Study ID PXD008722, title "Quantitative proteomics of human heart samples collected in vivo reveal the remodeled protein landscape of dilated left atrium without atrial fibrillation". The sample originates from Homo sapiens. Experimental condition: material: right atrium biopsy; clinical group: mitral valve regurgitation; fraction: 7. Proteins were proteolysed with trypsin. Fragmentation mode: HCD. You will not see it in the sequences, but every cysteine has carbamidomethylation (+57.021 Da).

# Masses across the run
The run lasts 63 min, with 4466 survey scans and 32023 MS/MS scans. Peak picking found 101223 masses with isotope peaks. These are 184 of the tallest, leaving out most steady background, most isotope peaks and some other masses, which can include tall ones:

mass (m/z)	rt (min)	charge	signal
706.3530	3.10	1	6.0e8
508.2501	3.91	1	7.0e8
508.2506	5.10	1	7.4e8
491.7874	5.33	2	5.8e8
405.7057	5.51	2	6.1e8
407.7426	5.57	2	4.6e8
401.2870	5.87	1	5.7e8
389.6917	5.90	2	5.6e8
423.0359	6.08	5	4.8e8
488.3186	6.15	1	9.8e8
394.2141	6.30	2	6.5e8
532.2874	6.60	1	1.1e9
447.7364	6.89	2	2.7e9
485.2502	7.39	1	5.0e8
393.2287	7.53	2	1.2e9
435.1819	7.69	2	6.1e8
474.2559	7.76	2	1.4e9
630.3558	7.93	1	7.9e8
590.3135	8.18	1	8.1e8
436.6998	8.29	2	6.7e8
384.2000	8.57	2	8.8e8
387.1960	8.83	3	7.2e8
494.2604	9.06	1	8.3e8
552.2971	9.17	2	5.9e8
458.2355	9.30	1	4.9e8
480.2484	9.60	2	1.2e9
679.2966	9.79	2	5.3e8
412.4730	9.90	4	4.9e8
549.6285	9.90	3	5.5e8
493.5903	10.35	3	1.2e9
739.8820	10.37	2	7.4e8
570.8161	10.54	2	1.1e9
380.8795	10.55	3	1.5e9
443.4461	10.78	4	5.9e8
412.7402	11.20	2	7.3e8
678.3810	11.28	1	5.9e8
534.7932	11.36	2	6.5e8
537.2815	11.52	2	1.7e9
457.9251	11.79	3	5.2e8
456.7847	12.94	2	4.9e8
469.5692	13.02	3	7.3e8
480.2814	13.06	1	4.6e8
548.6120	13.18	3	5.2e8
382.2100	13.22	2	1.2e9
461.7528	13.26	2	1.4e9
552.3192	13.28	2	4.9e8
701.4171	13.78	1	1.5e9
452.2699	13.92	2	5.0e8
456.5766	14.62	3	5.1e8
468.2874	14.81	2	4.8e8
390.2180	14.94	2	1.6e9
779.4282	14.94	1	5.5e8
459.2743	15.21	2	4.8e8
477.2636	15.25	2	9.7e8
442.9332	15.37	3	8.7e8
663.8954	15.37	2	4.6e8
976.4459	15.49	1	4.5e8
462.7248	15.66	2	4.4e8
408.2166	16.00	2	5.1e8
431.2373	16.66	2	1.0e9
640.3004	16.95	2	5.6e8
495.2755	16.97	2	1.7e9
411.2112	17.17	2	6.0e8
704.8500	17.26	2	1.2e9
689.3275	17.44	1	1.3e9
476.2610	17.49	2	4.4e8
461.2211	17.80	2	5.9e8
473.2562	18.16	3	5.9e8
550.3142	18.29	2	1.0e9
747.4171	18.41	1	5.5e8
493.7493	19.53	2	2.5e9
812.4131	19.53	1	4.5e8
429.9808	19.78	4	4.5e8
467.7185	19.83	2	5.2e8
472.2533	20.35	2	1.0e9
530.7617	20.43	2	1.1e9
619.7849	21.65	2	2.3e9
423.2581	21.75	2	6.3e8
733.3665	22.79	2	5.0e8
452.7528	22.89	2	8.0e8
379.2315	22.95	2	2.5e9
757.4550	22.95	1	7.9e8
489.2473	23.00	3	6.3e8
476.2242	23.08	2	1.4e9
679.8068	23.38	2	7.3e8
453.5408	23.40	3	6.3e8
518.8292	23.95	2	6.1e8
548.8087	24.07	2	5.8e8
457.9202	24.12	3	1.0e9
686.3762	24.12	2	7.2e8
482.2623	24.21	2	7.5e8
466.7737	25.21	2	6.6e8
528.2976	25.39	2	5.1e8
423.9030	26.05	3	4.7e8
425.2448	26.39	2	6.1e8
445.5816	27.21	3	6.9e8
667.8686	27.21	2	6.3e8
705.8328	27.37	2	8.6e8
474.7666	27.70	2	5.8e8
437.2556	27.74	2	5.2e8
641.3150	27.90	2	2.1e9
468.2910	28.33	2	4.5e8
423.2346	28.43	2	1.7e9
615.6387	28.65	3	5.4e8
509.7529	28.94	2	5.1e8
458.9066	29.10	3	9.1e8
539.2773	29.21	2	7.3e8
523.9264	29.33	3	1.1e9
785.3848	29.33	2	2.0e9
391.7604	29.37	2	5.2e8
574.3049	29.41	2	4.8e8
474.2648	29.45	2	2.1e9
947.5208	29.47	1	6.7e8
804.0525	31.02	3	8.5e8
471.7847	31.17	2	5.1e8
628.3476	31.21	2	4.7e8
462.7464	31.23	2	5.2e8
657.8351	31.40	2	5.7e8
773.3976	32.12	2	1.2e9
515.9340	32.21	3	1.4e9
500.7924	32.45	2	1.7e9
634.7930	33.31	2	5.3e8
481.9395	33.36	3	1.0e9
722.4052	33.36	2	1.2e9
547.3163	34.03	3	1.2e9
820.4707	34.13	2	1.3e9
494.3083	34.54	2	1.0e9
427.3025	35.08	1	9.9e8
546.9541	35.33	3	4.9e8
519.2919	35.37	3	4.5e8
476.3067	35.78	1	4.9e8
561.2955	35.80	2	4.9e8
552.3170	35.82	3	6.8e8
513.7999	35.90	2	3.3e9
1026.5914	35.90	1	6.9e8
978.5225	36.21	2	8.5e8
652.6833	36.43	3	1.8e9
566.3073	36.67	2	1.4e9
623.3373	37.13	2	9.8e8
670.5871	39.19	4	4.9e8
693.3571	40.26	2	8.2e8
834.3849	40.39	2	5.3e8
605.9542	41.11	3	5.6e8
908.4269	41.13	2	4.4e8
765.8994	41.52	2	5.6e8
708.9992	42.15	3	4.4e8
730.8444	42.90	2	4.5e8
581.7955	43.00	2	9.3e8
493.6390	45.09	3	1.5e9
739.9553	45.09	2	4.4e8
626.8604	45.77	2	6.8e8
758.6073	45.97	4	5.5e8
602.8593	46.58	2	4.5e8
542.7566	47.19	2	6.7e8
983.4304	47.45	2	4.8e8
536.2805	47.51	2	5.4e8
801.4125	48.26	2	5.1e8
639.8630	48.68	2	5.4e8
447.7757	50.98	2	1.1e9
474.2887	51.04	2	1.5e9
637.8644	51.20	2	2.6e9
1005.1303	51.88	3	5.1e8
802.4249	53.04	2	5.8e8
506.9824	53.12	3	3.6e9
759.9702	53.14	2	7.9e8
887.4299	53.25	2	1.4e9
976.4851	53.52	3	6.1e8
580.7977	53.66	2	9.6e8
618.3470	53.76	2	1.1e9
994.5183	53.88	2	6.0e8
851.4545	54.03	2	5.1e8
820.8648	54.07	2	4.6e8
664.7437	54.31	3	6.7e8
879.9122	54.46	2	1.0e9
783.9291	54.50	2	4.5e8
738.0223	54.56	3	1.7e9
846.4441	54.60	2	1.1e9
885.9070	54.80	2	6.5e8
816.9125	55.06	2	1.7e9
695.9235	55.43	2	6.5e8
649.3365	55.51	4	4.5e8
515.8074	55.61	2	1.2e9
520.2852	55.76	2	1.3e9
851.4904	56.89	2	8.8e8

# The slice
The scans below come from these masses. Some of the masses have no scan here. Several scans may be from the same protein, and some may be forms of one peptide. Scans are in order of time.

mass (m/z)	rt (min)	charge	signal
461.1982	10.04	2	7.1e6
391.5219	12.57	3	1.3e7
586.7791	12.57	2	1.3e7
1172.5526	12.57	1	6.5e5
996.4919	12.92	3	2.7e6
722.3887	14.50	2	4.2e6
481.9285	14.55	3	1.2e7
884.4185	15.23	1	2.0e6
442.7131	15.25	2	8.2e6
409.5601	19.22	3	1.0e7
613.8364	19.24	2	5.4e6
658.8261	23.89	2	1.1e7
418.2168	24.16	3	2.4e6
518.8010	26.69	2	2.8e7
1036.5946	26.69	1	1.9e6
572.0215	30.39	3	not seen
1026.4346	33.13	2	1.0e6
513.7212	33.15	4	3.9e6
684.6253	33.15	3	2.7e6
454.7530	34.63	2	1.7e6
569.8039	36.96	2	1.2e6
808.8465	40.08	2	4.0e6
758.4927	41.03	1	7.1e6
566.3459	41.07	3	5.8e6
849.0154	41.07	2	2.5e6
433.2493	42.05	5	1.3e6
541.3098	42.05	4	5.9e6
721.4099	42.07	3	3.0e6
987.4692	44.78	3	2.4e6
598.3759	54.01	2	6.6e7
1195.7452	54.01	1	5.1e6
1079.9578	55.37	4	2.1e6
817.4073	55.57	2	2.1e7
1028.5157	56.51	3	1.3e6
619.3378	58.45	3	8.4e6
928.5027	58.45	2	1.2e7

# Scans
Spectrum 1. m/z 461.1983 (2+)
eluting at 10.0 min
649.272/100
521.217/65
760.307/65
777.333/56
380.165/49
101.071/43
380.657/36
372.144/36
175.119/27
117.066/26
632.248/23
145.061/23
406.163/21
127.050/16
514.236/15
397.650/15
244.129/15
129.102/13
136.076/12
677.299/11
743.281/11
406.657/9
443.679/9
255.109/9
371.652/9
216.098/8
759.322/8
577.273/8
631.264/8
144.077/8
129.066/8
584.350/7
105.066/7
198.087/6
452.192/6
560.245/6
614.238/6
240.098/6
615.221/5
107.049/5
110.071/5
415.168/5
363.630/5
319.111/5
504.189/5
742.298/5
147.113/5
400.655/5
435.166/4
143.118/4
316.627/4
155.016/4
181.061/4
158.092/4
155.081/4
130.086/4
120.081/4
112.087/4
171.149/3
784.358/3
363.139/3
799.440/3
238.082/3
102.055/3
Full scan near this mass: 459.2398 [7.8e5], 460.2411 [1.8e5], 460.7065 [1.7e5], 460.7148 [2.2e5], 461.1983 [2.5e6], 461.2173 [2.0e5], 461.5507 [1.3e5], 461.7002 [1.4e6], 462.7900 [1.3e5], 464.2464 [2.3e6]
Annotated peaks: a2 101.07, immonium R-NH3 112.09, b2 129.07, y1-NH3 158.09, y1 175.12, b3-H2O 198.09, b3 216.10, b4-H2O 255.11, y5-NH3++ 316.63, precursor-H2O++ 452.19, b6 504.19, b7-H2O 614.24, b7-NH3 615.22, y5-H2O 631.26, b7 632.25, y5 649.27
Candidate: AGSGACQDR (uncertain)

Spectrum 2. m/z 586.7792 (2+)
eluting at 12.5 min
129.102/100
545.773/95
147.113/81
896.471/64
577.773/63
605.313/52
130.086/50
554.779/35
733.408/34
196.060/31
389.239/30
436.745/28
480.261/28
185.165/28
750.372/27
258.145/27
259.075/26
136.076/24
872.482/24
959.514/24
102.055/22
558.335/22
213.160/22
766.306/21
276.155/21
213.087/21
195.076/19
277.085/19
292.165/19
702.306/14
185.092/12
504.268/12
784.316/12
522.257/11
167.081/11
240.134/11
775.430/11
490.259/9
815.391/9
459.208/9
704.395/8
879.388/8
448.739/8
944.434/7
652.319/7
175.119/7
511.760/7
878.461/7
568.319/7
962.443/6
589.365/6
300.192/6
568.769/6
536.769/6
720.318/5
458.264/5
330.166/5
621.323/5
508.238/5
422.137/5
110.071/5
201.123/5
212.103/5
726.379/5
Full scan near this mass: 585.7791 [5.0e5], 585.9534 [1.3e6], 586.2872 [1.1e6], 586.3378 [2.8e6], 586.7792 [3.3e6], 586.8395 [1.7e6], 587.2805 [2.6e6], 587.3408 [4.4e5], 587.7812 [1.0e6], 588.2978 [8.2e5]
Annotated peaks: a1 102.06, y1-H2O 129.10, y1-NH3 130.09, immonium Y 136.08, y1 147.11, b2-CH4SO 213.09, y2-H2O 258.15, b2-H2O 259.08, y2 276.16, b2 277.09, internal YK 292.17, internal TDL 330.17, y3 389.24, b3-H2O 422.14, y7++ 448.74, internal KTDL 458.26, internal TDLE 459.21, y8-CH4SO++ 490.26, y4 504.27, internal YKTD 508.24, y8++ 522.26, precursor-CH4SO++ 554.78, precursor-H2O++ 577.77, y5 605.31, b6-CH4SO 720.32, y6 733.41, b6-H2O 766.31, b6 784.32, y7-H2O 878.46, b7-H2O 879.39, y7 896.47, b8-CH4SO 962.44
Candidate: EM(ox)YKTDLEK (secure)

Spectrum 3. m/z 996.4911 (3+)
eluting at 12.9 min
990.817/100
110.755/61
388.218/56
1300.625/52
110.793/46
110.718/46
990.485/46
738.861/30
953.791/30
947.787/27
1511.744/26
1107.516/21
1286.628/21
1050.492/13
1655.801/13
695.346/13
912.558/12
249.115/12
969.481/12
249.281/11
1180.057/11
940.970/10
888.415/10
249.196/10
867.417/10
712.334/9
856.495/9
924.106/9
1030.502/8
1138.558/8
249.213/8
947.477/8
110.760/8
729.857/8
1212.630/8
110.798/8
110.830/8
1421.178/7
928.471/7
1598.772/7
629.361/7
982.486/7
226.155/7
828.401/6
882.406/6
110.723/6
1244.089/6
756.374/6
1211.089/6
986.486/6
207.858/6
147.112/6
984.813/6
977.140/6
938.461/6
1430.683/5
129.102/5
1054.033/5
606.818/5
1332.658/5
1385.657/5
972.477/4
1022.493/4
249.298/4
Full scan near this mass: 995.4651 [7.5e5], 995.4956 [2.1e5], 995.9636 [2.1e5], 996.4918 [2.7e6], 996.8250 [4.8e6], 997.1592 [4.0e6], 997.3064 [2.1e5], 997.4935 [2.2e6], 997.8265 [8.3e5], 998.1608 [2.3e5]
Annotated peaks: y1-H2O 129.10, y1 147.11, internal PK 226.16, y4 388.22, y13++ 606.82, y7 629.36, b16++ 695.35, b8 712.33, b17-H2O++ 729.86, b17++ 738.86, y16++ 756.37, y18++ 828.40, b10 882.41, b20++ 888.42, y10 928.47, y20++ 940.97, y21++ 969.48, precursor-H2O+++ 990.49, precursor-NH3+++ 990.82, a12 1022.49, b23++ 1030.50, b12 1050.49, b13 1107.52, y25++ 1138.56, b26++ 1180.06, y13 1212.63, b28++ 1244.09, b29++ 1300.63, b15 1332.66, b31++ 1385.66, b32++ 1421.18, y16 1511.74, y17 1598.77, y18 1655.80
Candidate: GPAGERGSP(ox)GPAGPKGSP(ox)GEAGRP(ox)GEAGLP(ox)GAK (uncertain)

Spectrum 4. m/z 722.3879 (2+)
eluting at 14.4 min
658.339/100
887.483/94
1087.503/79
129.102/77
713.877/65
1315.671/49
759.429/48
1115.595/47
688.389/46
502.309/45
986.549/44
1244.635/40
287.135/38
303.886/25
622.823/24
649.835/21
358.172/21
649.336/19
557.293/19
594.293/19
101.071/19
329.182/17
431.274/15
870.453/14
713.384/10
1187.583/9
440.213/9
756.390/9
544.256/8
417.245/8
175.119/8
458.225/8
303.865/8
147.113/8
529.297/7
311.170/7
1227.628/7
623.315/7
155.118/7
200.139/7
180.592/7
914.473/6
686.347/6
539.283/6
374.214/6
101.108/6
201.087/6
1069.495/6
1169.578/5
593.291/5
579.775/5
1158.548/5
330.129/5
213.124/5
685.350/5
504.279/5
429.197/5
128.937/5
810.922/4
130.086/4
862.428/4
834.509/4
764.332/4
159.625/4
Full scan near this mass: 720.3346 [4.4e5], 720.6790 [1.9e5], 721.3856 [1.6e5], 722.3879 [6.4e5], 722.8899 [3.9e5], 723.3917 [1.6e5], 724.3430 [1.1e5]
Annotated peaks: immonium Q 101.07, a1 101.11, y1-H2O 129.10, y1-NH3 130.09, y1 147.11, b2 200.14, internal AE 201.09, b3-H2O 311.17, b3 329.18, internal AEE 330.13, internal AEEV 429.20, y3 431.27, b4-H2O 440.21, b4 458.23, y4 502.31, a5 529.30, b5-H2O 539.28, b5 557.29, y10++ 622.82, b11++ 649.34, b11++ M+1 649.84, y11++ 658.34, b6 685.35, y5 688.39, precursor-H2O++ 713.38, precursor-NH3++ 713.88, b7 756.39, y6 759.43, y7-NH3 870.45, y7 887.48, y8 986.55, y9 1115.60, y10 1244.64, y11 1315.67
Candidate: KAEEVQAWAQRK (secure)

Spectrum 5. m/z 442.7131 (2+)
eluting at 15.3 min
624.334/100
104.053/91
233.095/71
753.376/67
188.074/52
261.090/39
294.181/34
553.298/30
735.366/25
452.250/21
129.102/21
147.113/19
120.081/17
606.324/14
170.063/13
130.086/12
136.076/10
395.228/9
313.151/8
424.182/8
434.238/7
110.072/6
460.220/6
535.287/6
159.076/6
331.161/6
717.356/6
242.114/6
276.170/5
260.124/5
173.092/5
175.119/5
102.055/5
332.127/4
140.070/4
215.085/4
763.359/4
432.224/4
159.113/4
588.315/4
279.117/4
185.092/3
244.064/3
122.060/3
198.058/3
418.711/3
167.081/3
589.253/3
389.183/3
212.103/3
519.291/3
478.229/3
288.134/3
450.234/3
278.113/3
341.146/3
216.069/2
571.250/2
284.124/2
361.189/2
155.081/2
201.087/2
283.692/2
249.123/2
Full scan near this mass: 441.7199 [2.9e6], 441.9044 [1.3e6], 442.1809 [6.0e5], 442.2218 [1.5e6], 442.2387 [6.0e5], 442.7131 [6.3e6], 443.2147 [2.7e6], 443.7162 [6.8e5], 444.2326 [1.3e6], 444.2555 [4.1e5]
Annotated peaks: immonium E 102.06, immonium M 104.05, immonium F 120.08, y1-H2O 129.10, y1-NH3 130.09, y1 147.11, internal AT-H2O 155.08, internal TG 159.08, internal AT 173.09, internal EA 201.09, a2 233.10, internal TGT-H2O 242.11, internal TF 249.12, internal TGT 260.12, b2 261.09, y2-H2O 276.17, y2 294.18, internal ATGT 331.16, b3 332.13, y3 395.23, y4-H2O 434.24, y4 452.25, y5-H2O 535.29, y5 553.30, y6-H2O 606.32, y6 624.33, y7-H2O 735.37, y7 753.38
Candidate: MEATGTFK (secure)

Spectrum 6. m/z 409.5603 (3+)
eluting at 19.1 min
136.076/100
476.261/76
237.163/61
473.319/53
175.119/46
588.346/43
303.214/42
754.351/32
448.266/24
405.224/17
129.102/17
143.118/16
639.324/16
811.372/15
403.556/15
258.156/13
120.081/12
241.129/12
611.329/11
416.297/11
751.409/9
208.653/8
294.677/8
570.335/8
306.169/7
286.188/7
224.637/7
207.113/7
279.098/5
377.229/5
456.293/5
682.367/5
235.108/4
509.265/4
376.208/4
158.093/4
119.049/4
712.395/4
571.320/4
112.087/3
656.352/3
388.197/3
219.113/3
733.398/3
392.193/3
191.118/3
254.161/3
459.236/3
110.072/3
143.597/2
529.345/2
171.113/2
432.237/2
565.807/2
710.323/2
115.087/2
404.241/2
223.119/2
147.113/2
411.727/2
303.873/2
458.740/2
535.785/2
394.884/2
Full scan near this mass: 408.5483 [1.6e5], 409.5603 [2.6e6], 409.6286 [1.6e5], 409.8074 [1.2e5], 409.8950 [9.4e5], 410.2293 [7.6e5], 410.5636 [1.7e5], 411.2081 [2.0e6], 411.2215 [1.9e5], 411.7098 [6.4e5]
Annotated peaks: immonium R-NH3 112.09, immonium F 120.08, immonium Y 136.08, internal GL-CO 143.12, y2-NH3++ 143.60, y1-NH3 158.09, internal GL 171.11, y1 175.12, internal FA-CO 191.12, internal AY-CO 207.11, y3++ 208.65, internal FA 219.11, internal AY 235.11, y4++ 237.16, b2-NH3 241.13, b2 258.16, internal YD 279.10, y2-NH3 286.19, y5++ 294.68, y2 303.21, y6++ 376.21, a3 377.23, b3-NH3 388.20, precursor-H2O+++ 403.56, b3 405.22, y7++ 411.73, y3 416.30, a4 448.27, y4-NH3 456.29, b4-NH3 459.24, y4 473.32, b4 476.26, y5-H2O 570.34, y5-NH3 571.32, y5 588.35, a5 611.33, b5 639.32, y6-H2O 733.40, y6 751.41, b6 754.35, b7 811.37
Candidate: TRFAYDGLKR (secure)

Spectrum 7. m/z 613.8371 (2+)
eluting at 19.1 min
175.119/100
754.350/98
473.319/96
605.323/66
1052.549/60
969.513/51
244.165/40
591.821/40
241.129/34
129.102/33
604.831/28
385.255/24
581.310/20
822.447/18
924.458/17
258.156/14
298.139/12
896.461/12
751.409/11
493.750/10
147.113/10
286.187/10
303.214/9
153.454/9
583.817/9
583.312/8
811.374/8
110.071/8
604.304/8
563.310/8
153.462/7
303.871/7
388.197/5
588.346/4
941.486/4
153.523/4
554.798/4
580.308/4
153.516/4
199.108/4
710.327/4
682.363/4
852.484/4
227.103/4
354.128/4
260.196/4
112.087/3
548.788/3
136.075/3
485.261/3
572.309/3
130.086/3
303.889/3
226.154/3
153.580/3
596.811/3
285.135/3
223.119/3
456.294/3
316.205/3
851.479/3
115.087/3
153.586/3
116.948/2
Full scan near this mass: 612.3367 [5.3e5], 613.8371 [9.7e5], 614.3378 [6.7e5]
Same neutral mass as scan 6, in a different charge state and at about the same time. The peaks in common include that scan's b2, b6, b7, y1, y2, y4, y5 and y6.
Annotated peaks: immonium R-NH3 112.09, immonium Y 136.08, y1 175.12, b2-NH3 241.13, b2 258.16, y2-NH3 286.19, y2 303.21, b3-NH3 388.20, y4-NH3 456.29, y4 473.32, y8++ 485.26, y9-NH3++ 554.80, y9++ 563.31, y5 588.35, precursor-H2O++ 604.83, precursor-NH3++ 605.32, y6 751.41, b6 754.35, b7 811.37, y7 822.45, a8 896.46, b8 924.46, y8 969.51, b9 1052.55
Candidate: TRFAYDGLKR (secure)

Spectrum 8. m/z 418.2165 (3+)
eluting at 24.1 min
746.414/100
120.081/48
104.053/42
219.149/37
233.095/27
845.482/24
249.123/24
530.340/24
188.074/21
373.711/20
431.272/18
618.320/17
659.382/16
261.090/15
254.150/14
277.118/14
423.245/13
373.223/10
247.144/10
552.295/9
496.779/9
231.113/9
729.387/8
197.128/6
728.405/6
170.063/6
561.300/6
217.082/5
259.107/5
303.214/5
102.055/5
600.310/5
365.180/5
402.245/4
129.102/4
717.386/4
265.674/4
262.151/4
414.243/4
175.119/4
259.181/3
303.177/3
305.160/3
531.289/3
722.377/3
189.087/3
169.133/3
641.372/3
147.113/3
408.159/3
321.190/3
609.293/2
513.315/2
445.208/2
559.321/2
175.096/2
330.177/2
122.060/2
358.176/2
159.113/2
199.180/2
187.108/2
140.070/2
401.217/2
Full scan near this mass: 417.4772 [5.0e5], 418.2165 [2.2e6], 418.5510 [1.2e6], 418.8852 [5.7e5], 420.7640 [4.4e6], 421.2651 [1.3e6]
Annotated peaks: immonium E 102.06, immonium M 104.05, immonium F 120.08, y1-H2O 129.10, y1 147.11, internal VS-CO 159.11, internal VS 187.11, internal SE-CO 189.09, internal SE 217.08, internal FV-CO 219.15, a2 233.10, internal FV 247.14, internal EF-CO 249.12, internal EF-H2O 259.11, b2 261.09, y4++ 265.67, internal EF 277.12, y2 303.21, y5-H2O++ 321.19, y6++ 373.71, b3 408.16, y3-NH3 414.24, y7++ 423.25, y3 431.27, y8++ 496.78, y4-NH3 513.32, y4 530.34, y9-H2O++ 552.30, y9++ 561.30, y5-H2O 641.37, y5 659.38, y6-H2O 728.41, y6-NH3 729.39, y6 746.41, y7 845.48
Candidate: MEFVSEVQRK (secure)

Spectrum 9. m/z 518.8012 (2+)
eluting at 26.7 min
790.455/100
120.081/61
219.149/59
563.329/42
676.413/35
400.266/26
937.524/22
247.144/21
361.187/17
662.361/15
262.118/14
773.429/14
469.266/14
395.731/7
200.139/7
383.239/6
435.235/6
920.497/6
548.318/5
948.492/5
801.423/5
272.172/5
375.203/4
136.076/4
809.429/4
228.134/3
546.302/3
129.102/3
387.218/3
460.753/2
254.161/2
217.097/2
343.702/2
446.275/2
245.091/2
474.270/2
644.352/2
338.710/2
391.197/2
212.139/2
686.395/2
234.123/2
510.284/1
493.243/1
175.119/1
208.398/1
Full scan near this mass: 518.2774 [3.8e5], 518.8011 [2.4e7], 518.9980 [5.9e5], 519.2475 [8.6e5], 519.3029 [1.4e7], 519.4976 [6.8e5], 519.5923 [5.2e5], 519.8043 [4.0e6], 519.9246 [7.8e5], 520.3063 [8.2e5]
Annotated peaks: immonium F 120.08, y1-H2O 129.10, immonium Y 136.08, internal NL-CO 200.14, a2 219.15, internal NL 228.13, internal FN-CO 234.12, b2 247.14, internal PR 254.16, internal FN 262.12, y5++ 338.71, b3 361.19, internal FNL 375.20, y3-NH3 383.24, y6-NH3++ 387.22, internal NLY 391.20, y6++ 395.73, y3 400.27, a4 446.28, y7-NH3++ 460.75, y7++ 469.27, b4 474.27, precursor-NH3++ 510.28, y4-NH3 546.30, y4 563.33, y5 676.41, y6-NH3 773.43, y6 790.46, y7-NH3 920.50, y7 937.52
Candidate: VFNLYPRK (secure)

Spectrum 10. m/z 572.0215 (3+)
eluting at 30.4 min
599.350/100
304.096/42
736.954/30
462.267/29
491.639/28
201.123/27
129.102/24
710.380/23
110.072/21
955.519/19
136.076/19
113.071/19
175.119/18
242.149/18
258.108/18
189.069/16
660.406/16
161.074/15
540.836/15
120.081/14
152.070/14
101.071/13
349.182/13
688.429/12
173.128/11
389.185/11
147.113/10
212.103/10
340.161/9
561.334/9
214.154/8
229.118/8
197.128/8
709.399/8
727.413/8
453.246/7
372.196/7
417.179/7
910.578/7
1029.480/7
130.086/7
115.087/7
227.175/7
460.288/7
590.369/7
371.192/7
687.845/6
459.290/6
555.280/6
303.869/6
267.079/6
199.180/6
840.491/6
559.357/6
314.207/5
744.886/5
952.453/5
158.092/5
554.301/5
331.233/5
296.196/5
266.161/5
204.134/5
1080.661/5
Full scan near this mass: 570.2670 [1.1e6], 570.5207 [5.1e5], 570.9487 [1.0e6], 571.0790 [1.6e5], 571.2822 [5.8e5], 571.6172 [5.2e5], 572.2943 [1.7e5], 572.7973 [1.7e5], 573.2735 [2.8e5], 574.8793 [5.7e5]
Annotated peaks: a1 101.07, y1-NH3 158.09, y1 175.12, a2 214.15, b2 242.15, y13+++ 459.29, y14+++ 491.64, y10++ 540.84, y11++ 590.37, y13++ 688.43, y14++ 736.95, y10 1080.66
Candidate: QLPPVVPVSKPGALRR (probable)
Apparently also in the isolation window: GMDLQPGNALK, 2+, precursor 572.29. Ions: y1 147.11, b2 189.07, b3 304.10, y3 331.23, b4 417.18, y6 599.35, y7 727.41, y8 840.49, y9 955.52

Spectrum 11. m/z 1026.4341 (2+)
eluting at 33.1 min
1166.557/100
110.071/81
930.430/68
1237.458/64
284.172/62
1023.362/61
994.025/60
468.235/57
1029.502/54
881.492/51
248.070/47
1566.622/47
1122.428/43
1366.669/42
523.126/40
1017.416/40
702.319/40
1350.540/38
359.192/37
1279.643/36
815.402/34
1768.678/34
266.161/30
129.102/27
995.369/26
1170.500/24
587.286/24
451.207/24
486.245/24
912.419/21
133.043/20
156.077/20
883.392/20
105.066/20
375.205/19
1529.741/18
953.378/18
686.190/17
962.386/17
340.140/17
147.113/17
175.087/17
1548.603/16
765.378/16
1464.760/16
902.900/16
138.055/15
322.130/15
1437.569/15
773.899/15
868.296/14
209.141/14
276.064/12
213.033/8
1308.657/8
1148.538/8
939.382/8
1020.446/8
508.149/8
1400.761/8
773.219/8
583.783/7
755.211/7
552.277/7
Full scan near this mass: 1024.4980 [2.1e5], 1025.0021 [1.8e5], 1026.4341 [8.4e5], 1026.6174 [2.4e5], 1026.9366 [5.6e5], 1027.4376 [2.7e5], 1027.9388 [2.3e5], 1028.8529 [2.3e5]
Annotated peaks: immonium H 110.07, y1-H2O 129.10, immonium C(cam) 133.04, y1 147.11, b2 248.07, y2-H2O 266.16, internal CD 276.06, y2 284.17, internal W(ox)H 340.14, y3-H2O 468.24, y3 486.25, b4 523.13, y9++ 583.78, b5 686.19, y5 702.32, b6-H2O 755.21, y12++ 765.38, b6 773.22, y6 815.40, b7-H2O 868.30, y14++ 902.90, y7-H2O 912.42, y7 930.43, b15++ 953.38, a8 995.37, precursor-H2O++ 1017.42, b8 1023.36, y8 1029.50, b9 1122.43, y9-H2O 1148.54, y9 1166.56, b10 1237.46, y10 1279.64, b11 1350.54, y11 1366.67, b12 1437.57, y12 1529.74, b13-H2O 1548.60, b13 1566.62, b14 1768.68
Candidate: SCCDYSLHVDISEW(ox)HK (probable)

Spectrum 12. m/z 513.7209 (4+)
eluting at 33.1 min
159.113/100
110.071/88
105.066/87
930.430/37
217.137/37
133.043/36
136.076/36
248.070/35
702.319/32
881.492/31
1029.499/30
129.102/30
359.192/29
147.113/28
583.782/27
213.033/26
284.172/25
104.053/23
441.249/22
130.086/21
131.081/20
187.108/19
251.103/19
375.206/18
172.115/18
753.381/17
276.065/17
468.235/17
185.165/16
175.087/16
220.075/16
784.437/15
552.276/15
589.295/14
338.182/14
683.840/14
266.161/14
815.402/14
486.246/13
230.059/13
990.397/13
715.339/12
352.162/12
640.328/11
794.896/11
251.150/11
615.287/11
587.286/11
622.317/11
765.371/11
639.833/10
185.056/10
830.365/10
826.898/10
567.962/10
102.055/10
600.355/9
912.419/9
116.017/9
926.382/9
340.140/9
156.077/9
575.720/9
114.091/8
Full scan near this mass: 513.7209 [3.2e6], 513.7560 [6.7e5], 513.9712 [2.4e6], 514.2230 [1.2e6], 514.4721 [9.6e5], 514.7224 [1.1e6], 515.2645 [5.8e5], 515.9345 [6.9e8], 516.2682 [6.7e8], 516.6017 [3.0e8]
Same neutral mass as scan 11, at another charge and at about the same time. Shared peaks include scan 11's y2, y3, y5, y6, y7, y8, y9++ and y12++.
Annotated peaks: immonium E 102.06, immonium H 110.07, y1-H2O 129.10, y1-NH3 130.09, immonium C(cam) 133.04, immonium Y 136.08, y1 147.11, a2 220.08, b2-H2O 230.06, b2 248.07, y2-H2O 266.16, y2 284.17, internal SLH 338.18, internal HVD 352.16, y3-H2O 468.24, y3 486.25, y9++ 583.78, y4 615.29, y10++ 640.33, y11++ 683.84, y5 702.32, y12++ 765.37, y6 815.40, y7-H2O 912.42, y7 930.43, y8 1029.50
Candidate: SCCDYSLHVDISEW(ox)HK (probable)

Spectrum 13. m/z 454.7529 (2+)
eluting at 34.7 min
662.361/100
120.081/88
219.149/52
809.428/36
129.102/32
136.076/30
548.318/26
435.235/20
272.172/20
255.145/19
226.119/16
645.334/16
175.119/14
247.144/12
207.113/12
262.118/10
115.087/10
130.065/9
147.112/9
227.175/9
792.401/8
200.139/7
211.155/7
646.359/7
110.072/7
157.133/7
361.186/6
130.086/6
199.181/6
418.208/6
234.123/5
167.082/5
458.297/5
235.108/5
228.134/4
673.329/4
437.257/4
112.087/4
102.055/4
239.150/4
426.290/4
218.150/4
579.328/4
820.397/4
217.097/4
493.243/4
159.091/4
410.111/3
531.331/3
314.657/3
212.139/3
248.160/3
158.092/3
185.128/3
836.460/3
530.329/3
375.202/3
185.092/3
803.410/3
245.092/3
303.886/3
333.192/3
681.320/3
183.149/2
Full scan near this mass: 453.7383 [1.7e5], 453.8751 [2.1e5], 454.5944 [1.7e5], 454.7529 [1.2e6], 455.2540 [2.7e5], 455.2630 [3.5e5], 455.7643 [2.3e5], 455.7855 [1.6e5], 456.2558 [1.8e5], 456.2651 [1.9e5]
Compared with scan 9, this peptide measures about 128.10 Da lighter. Shared peaks include scan 9's b2 and b3. Shifted by that mass: that scan's y3 to 272.17 (y2 here), y4 to 435.24 (y3 here), y5 to 548.32 (y4 here), y6 to 662.36 (y5 here), y7 to 809.43 (y6 here).
Annotated peaks: immonium R-NH3 112.09, immonium F 120.08, immonium Y 136.08, y1-NH3 158.09, y1 175.12, internal NL-CO 200.14, a2 219.15, internal NL 228.13, internal FN-CO 234.12, b2 247.14, y2-NH3 255.15, internal FN 262.12, y2 272.17, a3 333.19, b3 361.19, internal FNL 375.20, y3-NH3 418.21, y3 435.24, y4 548.32, y5-NH3 645.33, y5 662.36, y6-NH3 792.40, y6 809.43
Candidate: VFNLYPR (secure)

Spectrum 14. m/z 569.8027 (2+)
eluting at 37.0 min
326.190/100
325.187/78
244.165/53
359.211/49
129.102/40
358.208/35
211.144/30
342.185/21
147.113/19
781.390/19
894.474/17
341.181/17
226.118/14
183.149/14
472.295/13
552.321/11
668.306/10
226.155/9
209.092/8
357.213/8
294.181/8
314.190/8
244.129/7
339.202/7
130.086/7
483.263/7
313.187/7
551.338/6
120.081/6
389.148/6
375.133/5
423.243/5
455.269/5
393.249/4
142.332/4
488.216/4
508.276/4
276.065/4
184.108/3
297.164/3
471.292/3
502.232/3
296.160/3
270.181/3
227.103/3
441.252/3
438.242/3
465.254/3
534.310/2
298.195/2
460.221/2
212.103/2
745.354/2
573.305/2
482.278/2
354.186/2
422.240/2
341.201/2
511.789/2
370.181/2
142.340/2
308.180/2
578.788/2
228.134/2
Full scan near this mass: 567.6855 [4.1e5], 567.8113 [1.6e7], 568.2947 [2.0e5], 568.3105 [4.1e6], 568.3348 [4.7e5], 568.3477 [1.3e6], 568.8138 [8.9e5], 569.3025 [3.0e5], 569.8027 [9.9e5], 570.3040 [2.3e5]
Annotated peaks: immonium F 120.08, y1-H2O 129.10, y1-NH3 130.09, y1 147.11, b2-H2O 226.12, b2-NH3 227.10, b2 244.13, y2 294.18, b3-H2O 339.20, b3 357.21, y3 393.25, y4 508.28, y8++ 511.79, y5 668.31, b6 745.35, y6 781.39, y7 894.47
Candidate: DKLLCDVFK as its M+1 isotope (secure)

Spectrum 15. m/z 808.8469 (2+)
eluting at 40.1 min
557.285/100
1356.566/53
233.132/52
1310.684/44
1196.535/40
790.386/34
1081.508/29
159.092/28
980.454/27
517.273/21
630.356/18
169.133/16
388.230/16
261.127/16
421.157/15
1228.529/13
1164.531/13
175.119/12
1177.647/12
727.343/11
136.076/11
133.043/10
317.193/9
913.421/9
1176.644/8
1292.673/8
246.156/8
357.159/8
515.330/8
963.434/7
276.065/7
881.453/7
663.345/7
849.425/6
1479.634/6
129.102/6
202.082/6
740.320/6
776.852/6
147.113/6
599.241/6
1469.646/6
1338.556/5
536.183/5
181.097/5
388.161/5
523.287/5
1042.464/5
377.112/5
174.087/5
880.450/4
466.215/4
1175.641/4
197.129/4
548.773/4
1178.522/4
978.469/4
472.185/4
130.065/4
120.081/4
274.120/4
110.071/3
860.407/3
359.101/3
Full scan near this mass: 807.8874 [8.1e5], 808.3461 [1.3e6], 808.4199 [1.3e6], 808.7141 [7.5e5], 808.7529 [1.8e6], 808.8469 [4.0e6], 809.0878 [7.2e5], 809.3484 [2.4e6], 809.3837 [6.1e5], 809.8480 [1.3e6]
Annotated peaks: immonium C(cam) 133.04, immonium W 159.09, y1 175.12, b2-CH4SO 197.13, a2 233.13, y2 246.16, b2 261.13, internal LC 274.12, internal CD 276.07, y3 317.19, b3-CH4SO 357.16, internal CDT-H2O 359.10, internal CDT 377.11, y4 388.23, b3 421.16, b4-CH4SO 472.19, y5 517.27, b4 536.18, y6 630.36, precursor-CH4SO++ 776.85, y7 790.39, y8-NH3 963.43, y8 980.45, y9 1081.51, y10-H2O 1178.52, y10 1196.54, y11-H2O 1338.56, y11 1356.57, y12 1469.65
Candidate: M(ox)LCDTW(kyn)CIEAAAR (probable)

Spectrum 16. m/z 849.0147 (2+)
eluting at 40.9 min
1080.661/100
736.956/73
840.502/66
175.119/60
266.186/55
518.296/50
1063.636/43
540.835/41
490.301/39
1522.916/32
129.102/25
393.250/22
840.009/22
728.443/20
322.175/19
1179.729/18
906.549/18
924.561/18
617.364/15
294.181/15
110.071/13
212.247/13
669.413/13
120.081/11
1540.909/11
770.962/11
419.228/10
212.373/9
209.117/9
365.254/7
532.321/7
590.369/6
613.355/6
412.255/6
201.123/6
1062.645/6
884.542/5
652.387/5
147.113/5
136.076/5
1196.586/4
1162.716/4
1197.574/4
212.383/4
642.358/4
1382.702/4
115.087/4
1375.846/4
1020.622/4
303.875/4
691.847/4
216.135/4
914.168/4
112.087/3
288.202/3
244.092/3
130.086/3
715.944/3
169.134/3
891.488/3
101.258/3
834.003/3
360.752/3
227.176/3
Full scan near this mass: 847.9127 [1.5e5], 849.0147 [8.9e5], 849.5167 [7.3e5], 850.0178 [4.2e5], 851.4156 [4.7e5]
Relative to scan 10, the neutral mass is about 17.03 Da lighter. The peaks in common include that scan's y1, y10, y10++, y11++ and y14++.
Annotated peaks: immonium R-NH3 112.09, y1 175.12, internal SK 216.14, a3 294.18, b3 322.18, internal PPVV 393.25, internal PVSK 412.26, b4 419.23, a5 490.30, b5 518.30, y10-NH3++ 532.32, y10++ 540.84, y11++ 590.37, b6 617.36, y6-NH3 652.39, y6 669.41, y14-NH3++ 728.44, y14++ 736.96, precursor-H2O++ 840.01, precursor-NH3++ 840.50, y8 884.54, y10-H2O 1062.65, y10-NH3 1063.64, y10 1080.66, y11 1179.73, y13 1375.85, b15 1522.92
Candidate: (pyro)-QLPPVVPVSKPGALRR (secure)

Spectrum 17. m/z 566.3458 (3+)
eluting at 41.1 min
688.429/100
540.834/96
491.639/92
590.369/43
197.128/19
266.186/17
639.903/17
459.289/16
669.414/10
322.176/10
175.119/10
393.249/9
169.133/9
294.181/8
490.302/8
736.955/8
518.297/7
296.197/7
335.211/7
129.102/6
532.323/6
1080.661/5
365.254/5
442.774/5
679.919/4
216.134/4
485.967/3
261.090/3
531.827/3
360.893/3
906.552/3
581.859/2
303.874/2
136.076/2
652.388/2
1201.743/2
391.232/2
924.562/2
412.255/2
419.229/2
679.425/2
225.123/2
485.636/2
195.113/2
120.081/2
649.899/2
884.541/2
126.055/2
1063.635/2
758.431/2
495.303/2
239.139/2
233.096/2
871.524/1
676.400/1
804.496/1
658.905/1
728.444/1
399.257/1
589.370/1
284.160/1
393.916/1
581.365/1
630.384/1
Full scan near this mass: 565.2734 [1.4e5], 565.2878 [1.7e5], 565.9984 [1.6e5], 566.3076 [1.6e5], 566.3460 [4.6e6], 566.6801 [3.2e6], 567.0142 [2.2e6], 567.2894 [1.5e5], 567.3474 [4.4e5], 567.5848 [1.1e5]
Same neutral mass as scan 16, at another charge and at about the same time. Shared peaks include that scan's b5, y1, y6, y8, y10, y10++, y11++ and y14++.
Annotated peaks: y1 175.12, internal PP 195.11, a2 197.13, internal SK 216.13, b2 225.12, internal PVS 284.16, a3 294.18, internal PVV 296.20, b3 322.18, y6++ 335.21, a4 391.23, internal PPVV 393.25, y7++ 399.26, internal PVSK 412.26, b4 419.23, y8++ 442.77, y13+++ 459.29, a5 490.30, y14+++ 491.64, internal PGALR 495.30, b5 518.30, y10-H2O++ 531.83, y10-NH3++ 532.32, y10++ 540.83, y11-H2O++ 581.37, y11-NH3++ 581.86, internal PPVVPV 589.37, y11++ 590.37, y12++ 639.90, y6-NH3 652.39, y6 669.41, y13-H2O++ 679.43, y13-NH3++ 679.92, y13++ 688.43, y14-NH3++ 728.44, y14++ 736.96, y8 884.54, y10-NH3 1063.64, y10 1080.66
Candidate: (pyro)-QLPPVVPVSKPGALRR (secure)

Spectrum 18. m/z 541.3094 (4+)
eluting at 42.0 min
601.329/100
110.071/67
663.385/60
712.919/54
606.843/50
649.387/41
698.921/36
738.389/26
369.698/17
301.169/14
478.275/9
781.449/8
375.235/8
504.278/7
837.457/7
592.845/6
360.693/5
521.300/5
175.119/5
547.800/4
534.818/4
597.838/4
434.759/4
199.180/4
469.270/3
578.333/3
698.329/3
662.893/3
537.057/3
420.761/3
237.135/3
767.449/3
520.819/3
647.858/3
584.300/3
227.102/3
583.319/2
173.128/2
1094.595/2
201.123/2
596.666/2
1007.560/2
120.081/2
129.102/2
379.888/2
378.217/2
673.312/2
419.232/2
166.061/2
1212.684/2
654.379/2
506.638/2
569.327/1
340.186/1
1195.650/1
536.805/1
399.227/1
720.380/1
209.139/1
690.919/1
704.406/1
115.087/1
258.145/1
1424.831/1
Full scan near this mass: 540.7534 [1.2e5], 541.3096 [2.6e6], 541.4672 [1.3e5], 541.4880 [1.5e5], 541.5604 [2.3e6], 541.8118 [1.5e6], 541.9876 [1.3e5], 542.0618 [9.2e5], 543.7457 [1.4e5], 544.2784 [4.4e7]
Annotated peaks: immonium H 110.07, internal LS-CO 173.13, y1 175.12, internal LS 201.12, internal VH-CO 209.14, internal PE 227.10, internal VH 237.14, internal LGS 258.15, y5++ 301.17, internal PEL 340.19, y6-H2O++ 360.69, y6++ 369.70, y3 375.24, b8++ 378.22, y7++ 419.23, b9++ 434.76, b10-H2O++ 469.27, b10++ 478.28, y4 504.28, b16+++ 521.30, b11++ 534.82, precursor-H2O++++ 536.81, precursor-NH3++++ 537.06, y10++ 547.80, b12-H2O++ 569.33, b12++ 578.33, y5-H2O 583.32, y5-NH3 584.30, b18+++ 596.67, b13-H2O++ 597.84, y5 601.33, b13++ 606.84, y12++ 647.86, b14-H2O++ 654.38, b14++ 663.39, y13++ 704.41, b15++ 712.92, y6-H2O 720.38, y6 738.39, b16++ 781.45, y7 837.46, y9 1007.56, y10 1094.60, b13-NH3 1195.65, b13 1212.68, b15 1424.83
Candidate: RRAGLGSGLSLSGLVHPELSR (secure)

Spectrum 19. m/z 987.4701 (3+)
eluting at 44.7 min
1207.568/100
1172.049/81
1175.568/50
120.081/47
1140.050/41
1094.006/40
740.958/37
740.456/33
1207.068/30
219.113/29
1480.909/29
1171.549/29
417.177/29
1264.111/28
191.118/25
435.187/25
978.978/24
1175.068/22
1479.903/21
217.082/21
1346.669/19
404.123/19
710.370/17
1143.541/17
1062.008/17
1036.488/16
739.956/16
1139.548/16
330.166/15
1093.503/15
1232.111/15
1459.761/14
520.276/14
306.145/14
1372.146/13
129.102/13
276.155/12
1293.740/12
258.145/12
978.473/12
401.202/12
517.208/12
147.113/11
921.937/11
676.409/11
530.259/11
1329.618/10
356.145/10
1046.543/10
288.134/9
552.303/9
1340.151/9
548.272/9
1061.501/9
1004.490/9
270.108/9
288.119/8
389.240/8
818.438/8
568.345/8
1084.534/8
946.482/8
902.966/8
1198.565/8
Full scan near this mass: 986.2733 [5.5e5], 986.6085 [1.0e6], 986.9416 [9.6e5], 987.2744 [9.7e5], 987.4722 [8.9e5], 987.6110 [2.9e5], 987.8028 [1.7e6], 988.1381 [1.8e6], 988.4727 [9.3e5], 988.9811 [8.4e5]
Annotated peaks: immonium F 120.08, y1-H2O 129.10, y1 147.11, a2 191.12, b2 219.11, y2-H2O 258.15, internal ASE-H2O 270.11, y2 276.16, internal ASE 288.12, b3-H2O 288.13, b3 306.15, internal SEI 330.17, y3 389.24, internal ASEI 401.20, b4-H2O 417.18, b4 435.19, a5 520.28, b5-H2O 530.26, b5 548.27, y4 552.30, y6 710.37, y17++ 921.94, y18-CH4SO++ 946.48, y18++ 978.47, y18++ M+1 978.98, y20-CH4SO++ 1061.50, y20-CH4SO++ M+1 1062.01, y9 1084.53, y20++ 1093.50, y22-CH4SO++ 1139.55, y22-CH4SO++ M+1 1140.05, y22++ 1171.55, y23-CH4SO++ 1175.07, b12 1175.57, y23-NH3++ 1198.57, y23++ 1207.07
Candidate: FASEIAGVDDLGTTGRGNDM(ox)QVGTYIEK (secure)

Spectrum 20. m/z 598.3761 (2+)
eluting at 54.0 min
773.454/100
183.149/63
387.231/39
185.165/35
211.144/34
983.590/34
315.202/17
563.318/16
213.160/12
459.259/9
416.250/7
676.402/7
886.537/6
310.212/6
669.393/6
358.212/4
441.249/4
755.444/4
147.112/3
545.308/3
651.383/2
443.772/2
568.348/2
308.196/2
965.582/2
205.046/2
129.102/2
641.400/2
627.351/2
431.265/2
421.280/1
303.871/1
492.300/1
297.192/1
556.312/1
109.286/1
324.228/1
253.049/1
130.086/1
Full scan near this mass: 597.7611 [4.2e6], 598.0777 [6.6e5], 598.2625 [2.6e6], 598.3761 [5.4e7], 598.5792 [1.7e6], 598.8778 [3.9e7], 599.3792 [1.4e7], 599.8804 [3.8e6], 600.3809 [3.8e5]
Annotated peaks: y1-H2O 129.10, y1-NH3 130.09, y1 147.11, internal LP-CO 183.15, a2 185.17, internal LP 211.14, b2 213.16, y3-H2O 297.19, internal PLP 308.20, b3 310.21, y3 315.20, internal LPL 324.23, internal PIF 358.21, y7++ 387.23, y4 416.25, internal LPLP 421.28, y8++ 443.77, internal PIFT 459.26, y9++ 492.30, y5-H2O 545.31, internal PIFTP 556.31, y5 563.32, internal PLPIF 568.35, internal PIFTPA 627.35, internal PLPIFT 669.39, y6 676.40, y7-H2O 755.44, y7 773.45, y8 886.54, y9-H2O 965.58, y9 983.59
Candidate: VLPLPIFTPAK (secure)

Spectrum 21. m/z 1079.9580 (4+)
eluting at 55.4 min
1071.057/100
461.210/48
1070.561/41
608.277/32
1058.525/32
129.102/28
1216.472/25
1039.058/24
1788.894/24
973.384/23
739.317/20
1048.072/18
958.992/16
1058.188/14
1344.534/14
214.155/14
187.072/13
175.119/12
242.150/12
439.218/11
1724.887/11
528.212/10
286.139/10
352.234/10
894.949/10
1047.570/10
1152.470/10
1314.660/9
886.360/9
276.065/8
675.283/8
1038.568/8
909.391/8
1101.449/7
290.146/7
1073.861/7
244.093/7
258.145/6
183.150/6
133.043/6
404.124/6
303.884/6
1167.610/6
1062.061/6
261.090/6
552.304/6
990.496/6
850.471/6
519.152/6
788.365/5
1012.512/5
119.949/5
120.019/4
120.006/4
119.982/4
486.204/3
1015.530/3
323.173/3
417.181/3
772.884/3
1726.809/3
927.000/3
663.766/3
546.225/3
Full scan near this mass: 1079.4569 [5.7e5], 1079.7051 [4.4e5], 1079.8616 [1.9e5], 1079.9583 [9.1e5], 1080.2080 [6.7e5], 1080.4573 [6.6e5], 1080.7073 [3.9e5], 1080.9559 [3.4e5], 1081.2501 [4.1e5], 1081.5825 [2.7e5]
Annotated peaks: immonium C(cam) 133.04, y1 175.12, b2 187.07, internal GGE 244.09, a3 258.15, b3 286.14, y2 290.15, internal CDQ 404.12, b4 417.18, y4 461.21, internal PLDC 486.20, b5-H2O 528.21, b5 546.23, y5 608.28, y11-H2O++ 663.77, b6-H2O 675.28, y6 739.32, b7-H2O 788.37, y7 886.36, y8-CH4SO 909.39, y8 973.38, b9 990.50, y9 1101.45, y10-CH4SO 1152.47, y10 1216.47, y11 1344.53, b15 1726.81
Candidate: EGVMEFLLANHPLDCPICDQGGECDLQDQSM(ox)MFGNDR as its M+2 isotope (probable)

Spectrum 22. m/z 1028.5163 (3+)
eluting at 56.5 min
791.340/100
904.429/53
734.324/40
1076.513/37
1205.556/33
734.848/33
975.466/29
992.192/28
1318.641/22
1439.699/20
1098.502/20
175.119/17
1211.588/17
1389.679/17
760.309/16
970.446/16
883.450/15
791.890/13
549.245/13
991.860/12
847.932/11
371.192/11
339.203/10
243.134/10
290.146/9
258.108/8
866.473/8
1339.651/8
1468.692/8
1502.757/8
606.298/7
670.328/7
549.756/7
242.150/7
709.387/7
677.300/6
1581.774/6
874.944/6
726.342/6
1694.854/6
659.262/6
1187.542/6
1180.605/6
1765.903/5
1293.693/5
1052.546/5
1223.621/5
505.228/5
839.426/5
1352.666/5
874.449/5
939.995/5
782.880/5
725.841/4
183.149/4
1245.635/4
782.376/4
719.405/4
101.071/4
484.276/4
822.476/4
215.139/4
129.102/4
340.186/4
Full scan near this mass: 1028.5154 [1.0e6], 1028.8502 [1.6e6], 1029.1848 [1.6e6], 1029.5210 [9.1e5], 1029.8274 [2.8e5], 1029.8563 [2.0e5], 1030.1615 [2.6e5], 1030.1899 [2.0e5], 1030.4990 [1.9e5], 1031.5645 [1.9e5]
Annotated peaks: immonium Q 101.07, y1 175.12, internal EL-CO 215.14, internal IQ 242.15, internal EL 243.13, internal QE 258.11, y2 290.15, internal PIQ 339.20, internal LQE 371.19, internal LQEL 484.28, y4 549.25, b9++ 549.76, b10++ 606.30, b5 659.26, b11++ 670.33, y5 677.30, internal PIQLQE 709.39, b12-H2O++ 725.84, b12-NH3++ 726.34, y6 734.32, b12++ 734.85, b6 760.31, b13-NH3++ 782.88, y7 791.34, b14-NH3++ 839.43, b14++ 847.93, b15-H2O++ 874.45, b15-NH3++ 874.94, b15++ 883.45, y8 904.43, b16++ 940.00, b8 970.45, y9 975.47, y10 1076.51, b9 1098.50, y11-H2O 1187.54, y11 1205.56, b10 1211.59, y12 1318.64, b11 1339.65, y13 1389.68, b12 1468.69, y14 1502.76, b13 1581.77, b14 1694.85, b15 1765.90
Candidate: EEREDTPIQLQELLALETALGGQCVDR (secure)

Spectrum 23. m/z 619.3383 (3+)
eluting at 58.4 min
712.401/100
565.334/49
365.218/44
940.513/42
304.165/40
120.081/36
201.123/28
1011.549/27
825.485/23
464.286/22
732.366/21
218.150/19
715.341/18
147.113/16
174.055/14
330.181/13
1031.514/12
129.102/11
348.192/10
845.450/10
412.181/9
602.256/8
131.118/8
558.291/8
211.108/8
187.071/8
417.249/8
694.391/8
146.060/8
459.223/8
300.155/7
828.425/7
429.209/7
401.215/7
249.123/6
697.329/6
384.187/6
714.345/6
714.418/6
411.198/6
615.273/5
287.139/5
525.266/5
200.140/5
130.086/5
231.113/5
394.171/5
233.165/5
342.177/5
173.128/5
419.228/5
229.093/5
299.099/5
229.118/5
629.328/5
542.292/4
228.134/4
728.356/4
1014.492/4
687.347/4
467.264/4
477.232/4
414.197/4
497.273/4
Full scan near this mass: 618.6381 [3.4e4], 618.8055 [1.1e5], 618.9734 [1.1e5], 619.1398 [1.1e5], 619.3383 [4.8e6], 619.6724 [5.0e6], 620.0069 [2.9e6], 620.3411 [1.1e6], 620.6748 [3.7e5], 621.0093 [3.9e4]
Annotated peaks: immonium F 120.08, y1-H2O 129.10, y1-NH3 130.09, y1 147.11, internal AD 187.07, y2-H2O 200.14, y2-NH3 201.12, y2 218.15, internal GGL 228.13, internal NGG 229.09, internal DI 229.12, internal FT-H2O 231.11, internal FT 249.12, internal LAD 300.16, b2 304.17, internal NGGL 342.18, y3-NH3 348.19, y3 365.22, b3 417.25, internal TVFA 419.23, y4 464.29, internal DIFT 477.23, y9-H2O++ 497.27, y5 565.33, y6-H2O 694.39, y6 712.40, b7-NH3 715.34, b7 732.37, y7 825.49, b8-NH3 828.43, b8 845.45, y8 940.51, y9 1011.55, b10-NH3 1014.49, b10 1031.51
Candidate: LW(kyn)ISNGGLADIFTVFAK (probable)

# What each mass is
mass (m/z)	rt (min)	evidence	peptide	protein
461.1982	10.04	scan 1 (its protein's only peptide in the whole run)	AGSGACQDR (uncertain)	APOBR, if the peptide is right (rests on one peptide)
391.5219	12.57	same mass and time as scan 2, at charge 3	EM(ox)YKTDLEK	ANXA2 (or a close relative)
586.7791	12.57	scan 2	EM(ox)YKTDLEK	ANXA2 (or a close relative)
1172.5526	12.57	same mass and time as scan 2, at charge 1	EM(ox)YKTDLEK	ANXA2 (or a close relative)
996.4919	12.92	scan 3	GPAGERGSP(ox)GPAGPKGSP(ox)GEAGRP(ox)GEAGLP(ox)GAK (only a guess)	COL1A1, if the peptide is right
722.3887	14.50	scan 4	KAEEVQAWAQRK	MRPS26
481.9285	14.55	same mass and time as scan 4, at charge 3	KAEEVQAWAQRK	MRPS26
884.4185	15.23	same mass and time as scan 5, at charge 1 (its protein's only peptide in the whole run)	MEATGTFK	SLC27A6 (rests on one peptide)
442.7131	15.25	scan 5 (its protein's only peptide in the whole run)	MEATGTFK	SLC27A6 (rests on one peptide)
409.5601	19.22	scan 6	TRFAYDGLKR	NDUFS1
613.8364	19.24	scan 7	TRFAYDGLKR	NDUFS1
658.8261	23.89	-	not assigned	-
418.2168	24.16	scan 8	MEFVSEVQRK	MRPS26
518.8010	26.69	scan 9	VFNLYPRK	DPYSL2
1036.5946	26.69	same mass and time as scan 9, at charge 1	VFNLYPRK	DPYSL2
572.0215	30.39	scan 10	QLPPVVPVSKPGALRR	TCAP
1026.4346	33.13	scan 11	SCCDYSLHVDISEW(ox)HK	DPYSL2
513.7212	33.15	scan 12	SCCDYSLHVDISEW(ox)HK	DPYSL2
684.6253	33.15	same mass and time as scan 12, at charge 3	SCCDYSLHVDISEW(ox)HK	DPYSL2
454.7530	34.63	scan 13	VFNLYPR	DPYSL2
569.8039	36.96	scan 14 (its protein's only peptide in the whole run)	DKLLCDVFK as its M+1 isotope	SLC27A6 (rests on one peptide)
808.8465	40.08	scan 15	M(ox)LCDTW(kyn)CIEAAAR	ACADVL
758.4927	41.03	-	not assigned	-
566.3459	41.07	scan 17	(pyro)-QLPPVVPVSKPGALRR	TCAP
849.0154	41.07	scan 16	(pyro)-QLPPVVPVSKPGALRR	TCAP
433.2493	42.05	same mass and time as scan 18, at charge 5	RRAGLGSGLSLSGLVHPELSR	ACADVL
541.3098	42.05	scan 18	RRAGLGSGLSLSGLVHPELSR	ACADVL
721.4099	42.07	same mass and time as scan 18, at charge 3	RRAGLGSGLSLSGLVHPELSR	ACADVL
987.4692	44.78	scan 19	FASEIAGVDDLGTTGRGNDM(ox)QVGTYIEK	NDUFS1
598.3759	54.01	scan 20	VLPLPIFTPAK	TCAP
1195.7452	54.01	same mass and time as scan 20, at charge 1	VLPLPIFTPAK	TCAP
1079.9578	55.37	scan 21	EGVMEFLLANHPLDCPICDQGGECDLQDQSM(ox)MFGNDR as its M+2 isotope	NDUFS1
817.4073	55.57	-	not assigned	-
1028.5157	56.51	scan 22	EEREDTPIQLQELLALETALGGQCVDR	TCAP
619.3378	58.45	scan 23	LW(kyn)ISNGGLADIFTVFAK	ACADVL
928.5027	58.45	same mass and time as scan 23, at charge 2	LW(kyn)ISNGGLADIFTVFAK	ACADVL

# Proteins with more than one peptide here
- Scans 4 and 8: 2 peptides of Small ribosomal subunit protein mS26 (MRPS26, Q9BYN8). These scans cover residues 72-81 and 142-153 of its 205 residues.
- Scans 5 and 14: 2 peptides of Long-chain fatty acid transport protein 6 (SLC27A6, Q9Y2P4). These scans cover residues 446-454 and 564-571 of its 619 residues.
- Scans 6, 7, 19 and 21: 3 peptides of NADH-ubiquinone oxidoreductase 75 kDa subunit, mitochondrial (NDUFS1, P28331). These scans cover residues 114-150, 185-212 and 290-299 of its 727 residues.
- Scans 9, 11, 12 and 13: 3 peptides of Dihydropyrimidinase-related protein 2 (DPYSL2, Q16555). These scans cover residues 131-146 and 391-398 of its 572 residues.
- Scans 10, 16, 17, 20 and 22: 3 peptides of Telethonin (TCAP, O15273). These scans cover residues 88-98, 104-130 and 139-154 of its 167 residues.
- Scans 15, 18 and 23: 3 peptides of Very long-chain specific acyl-CoA dehydrogenase, mitochondrial (ACADVL, P49748). These scans cover residues 248-264, 511-531 and 601-613 of its 655 residues.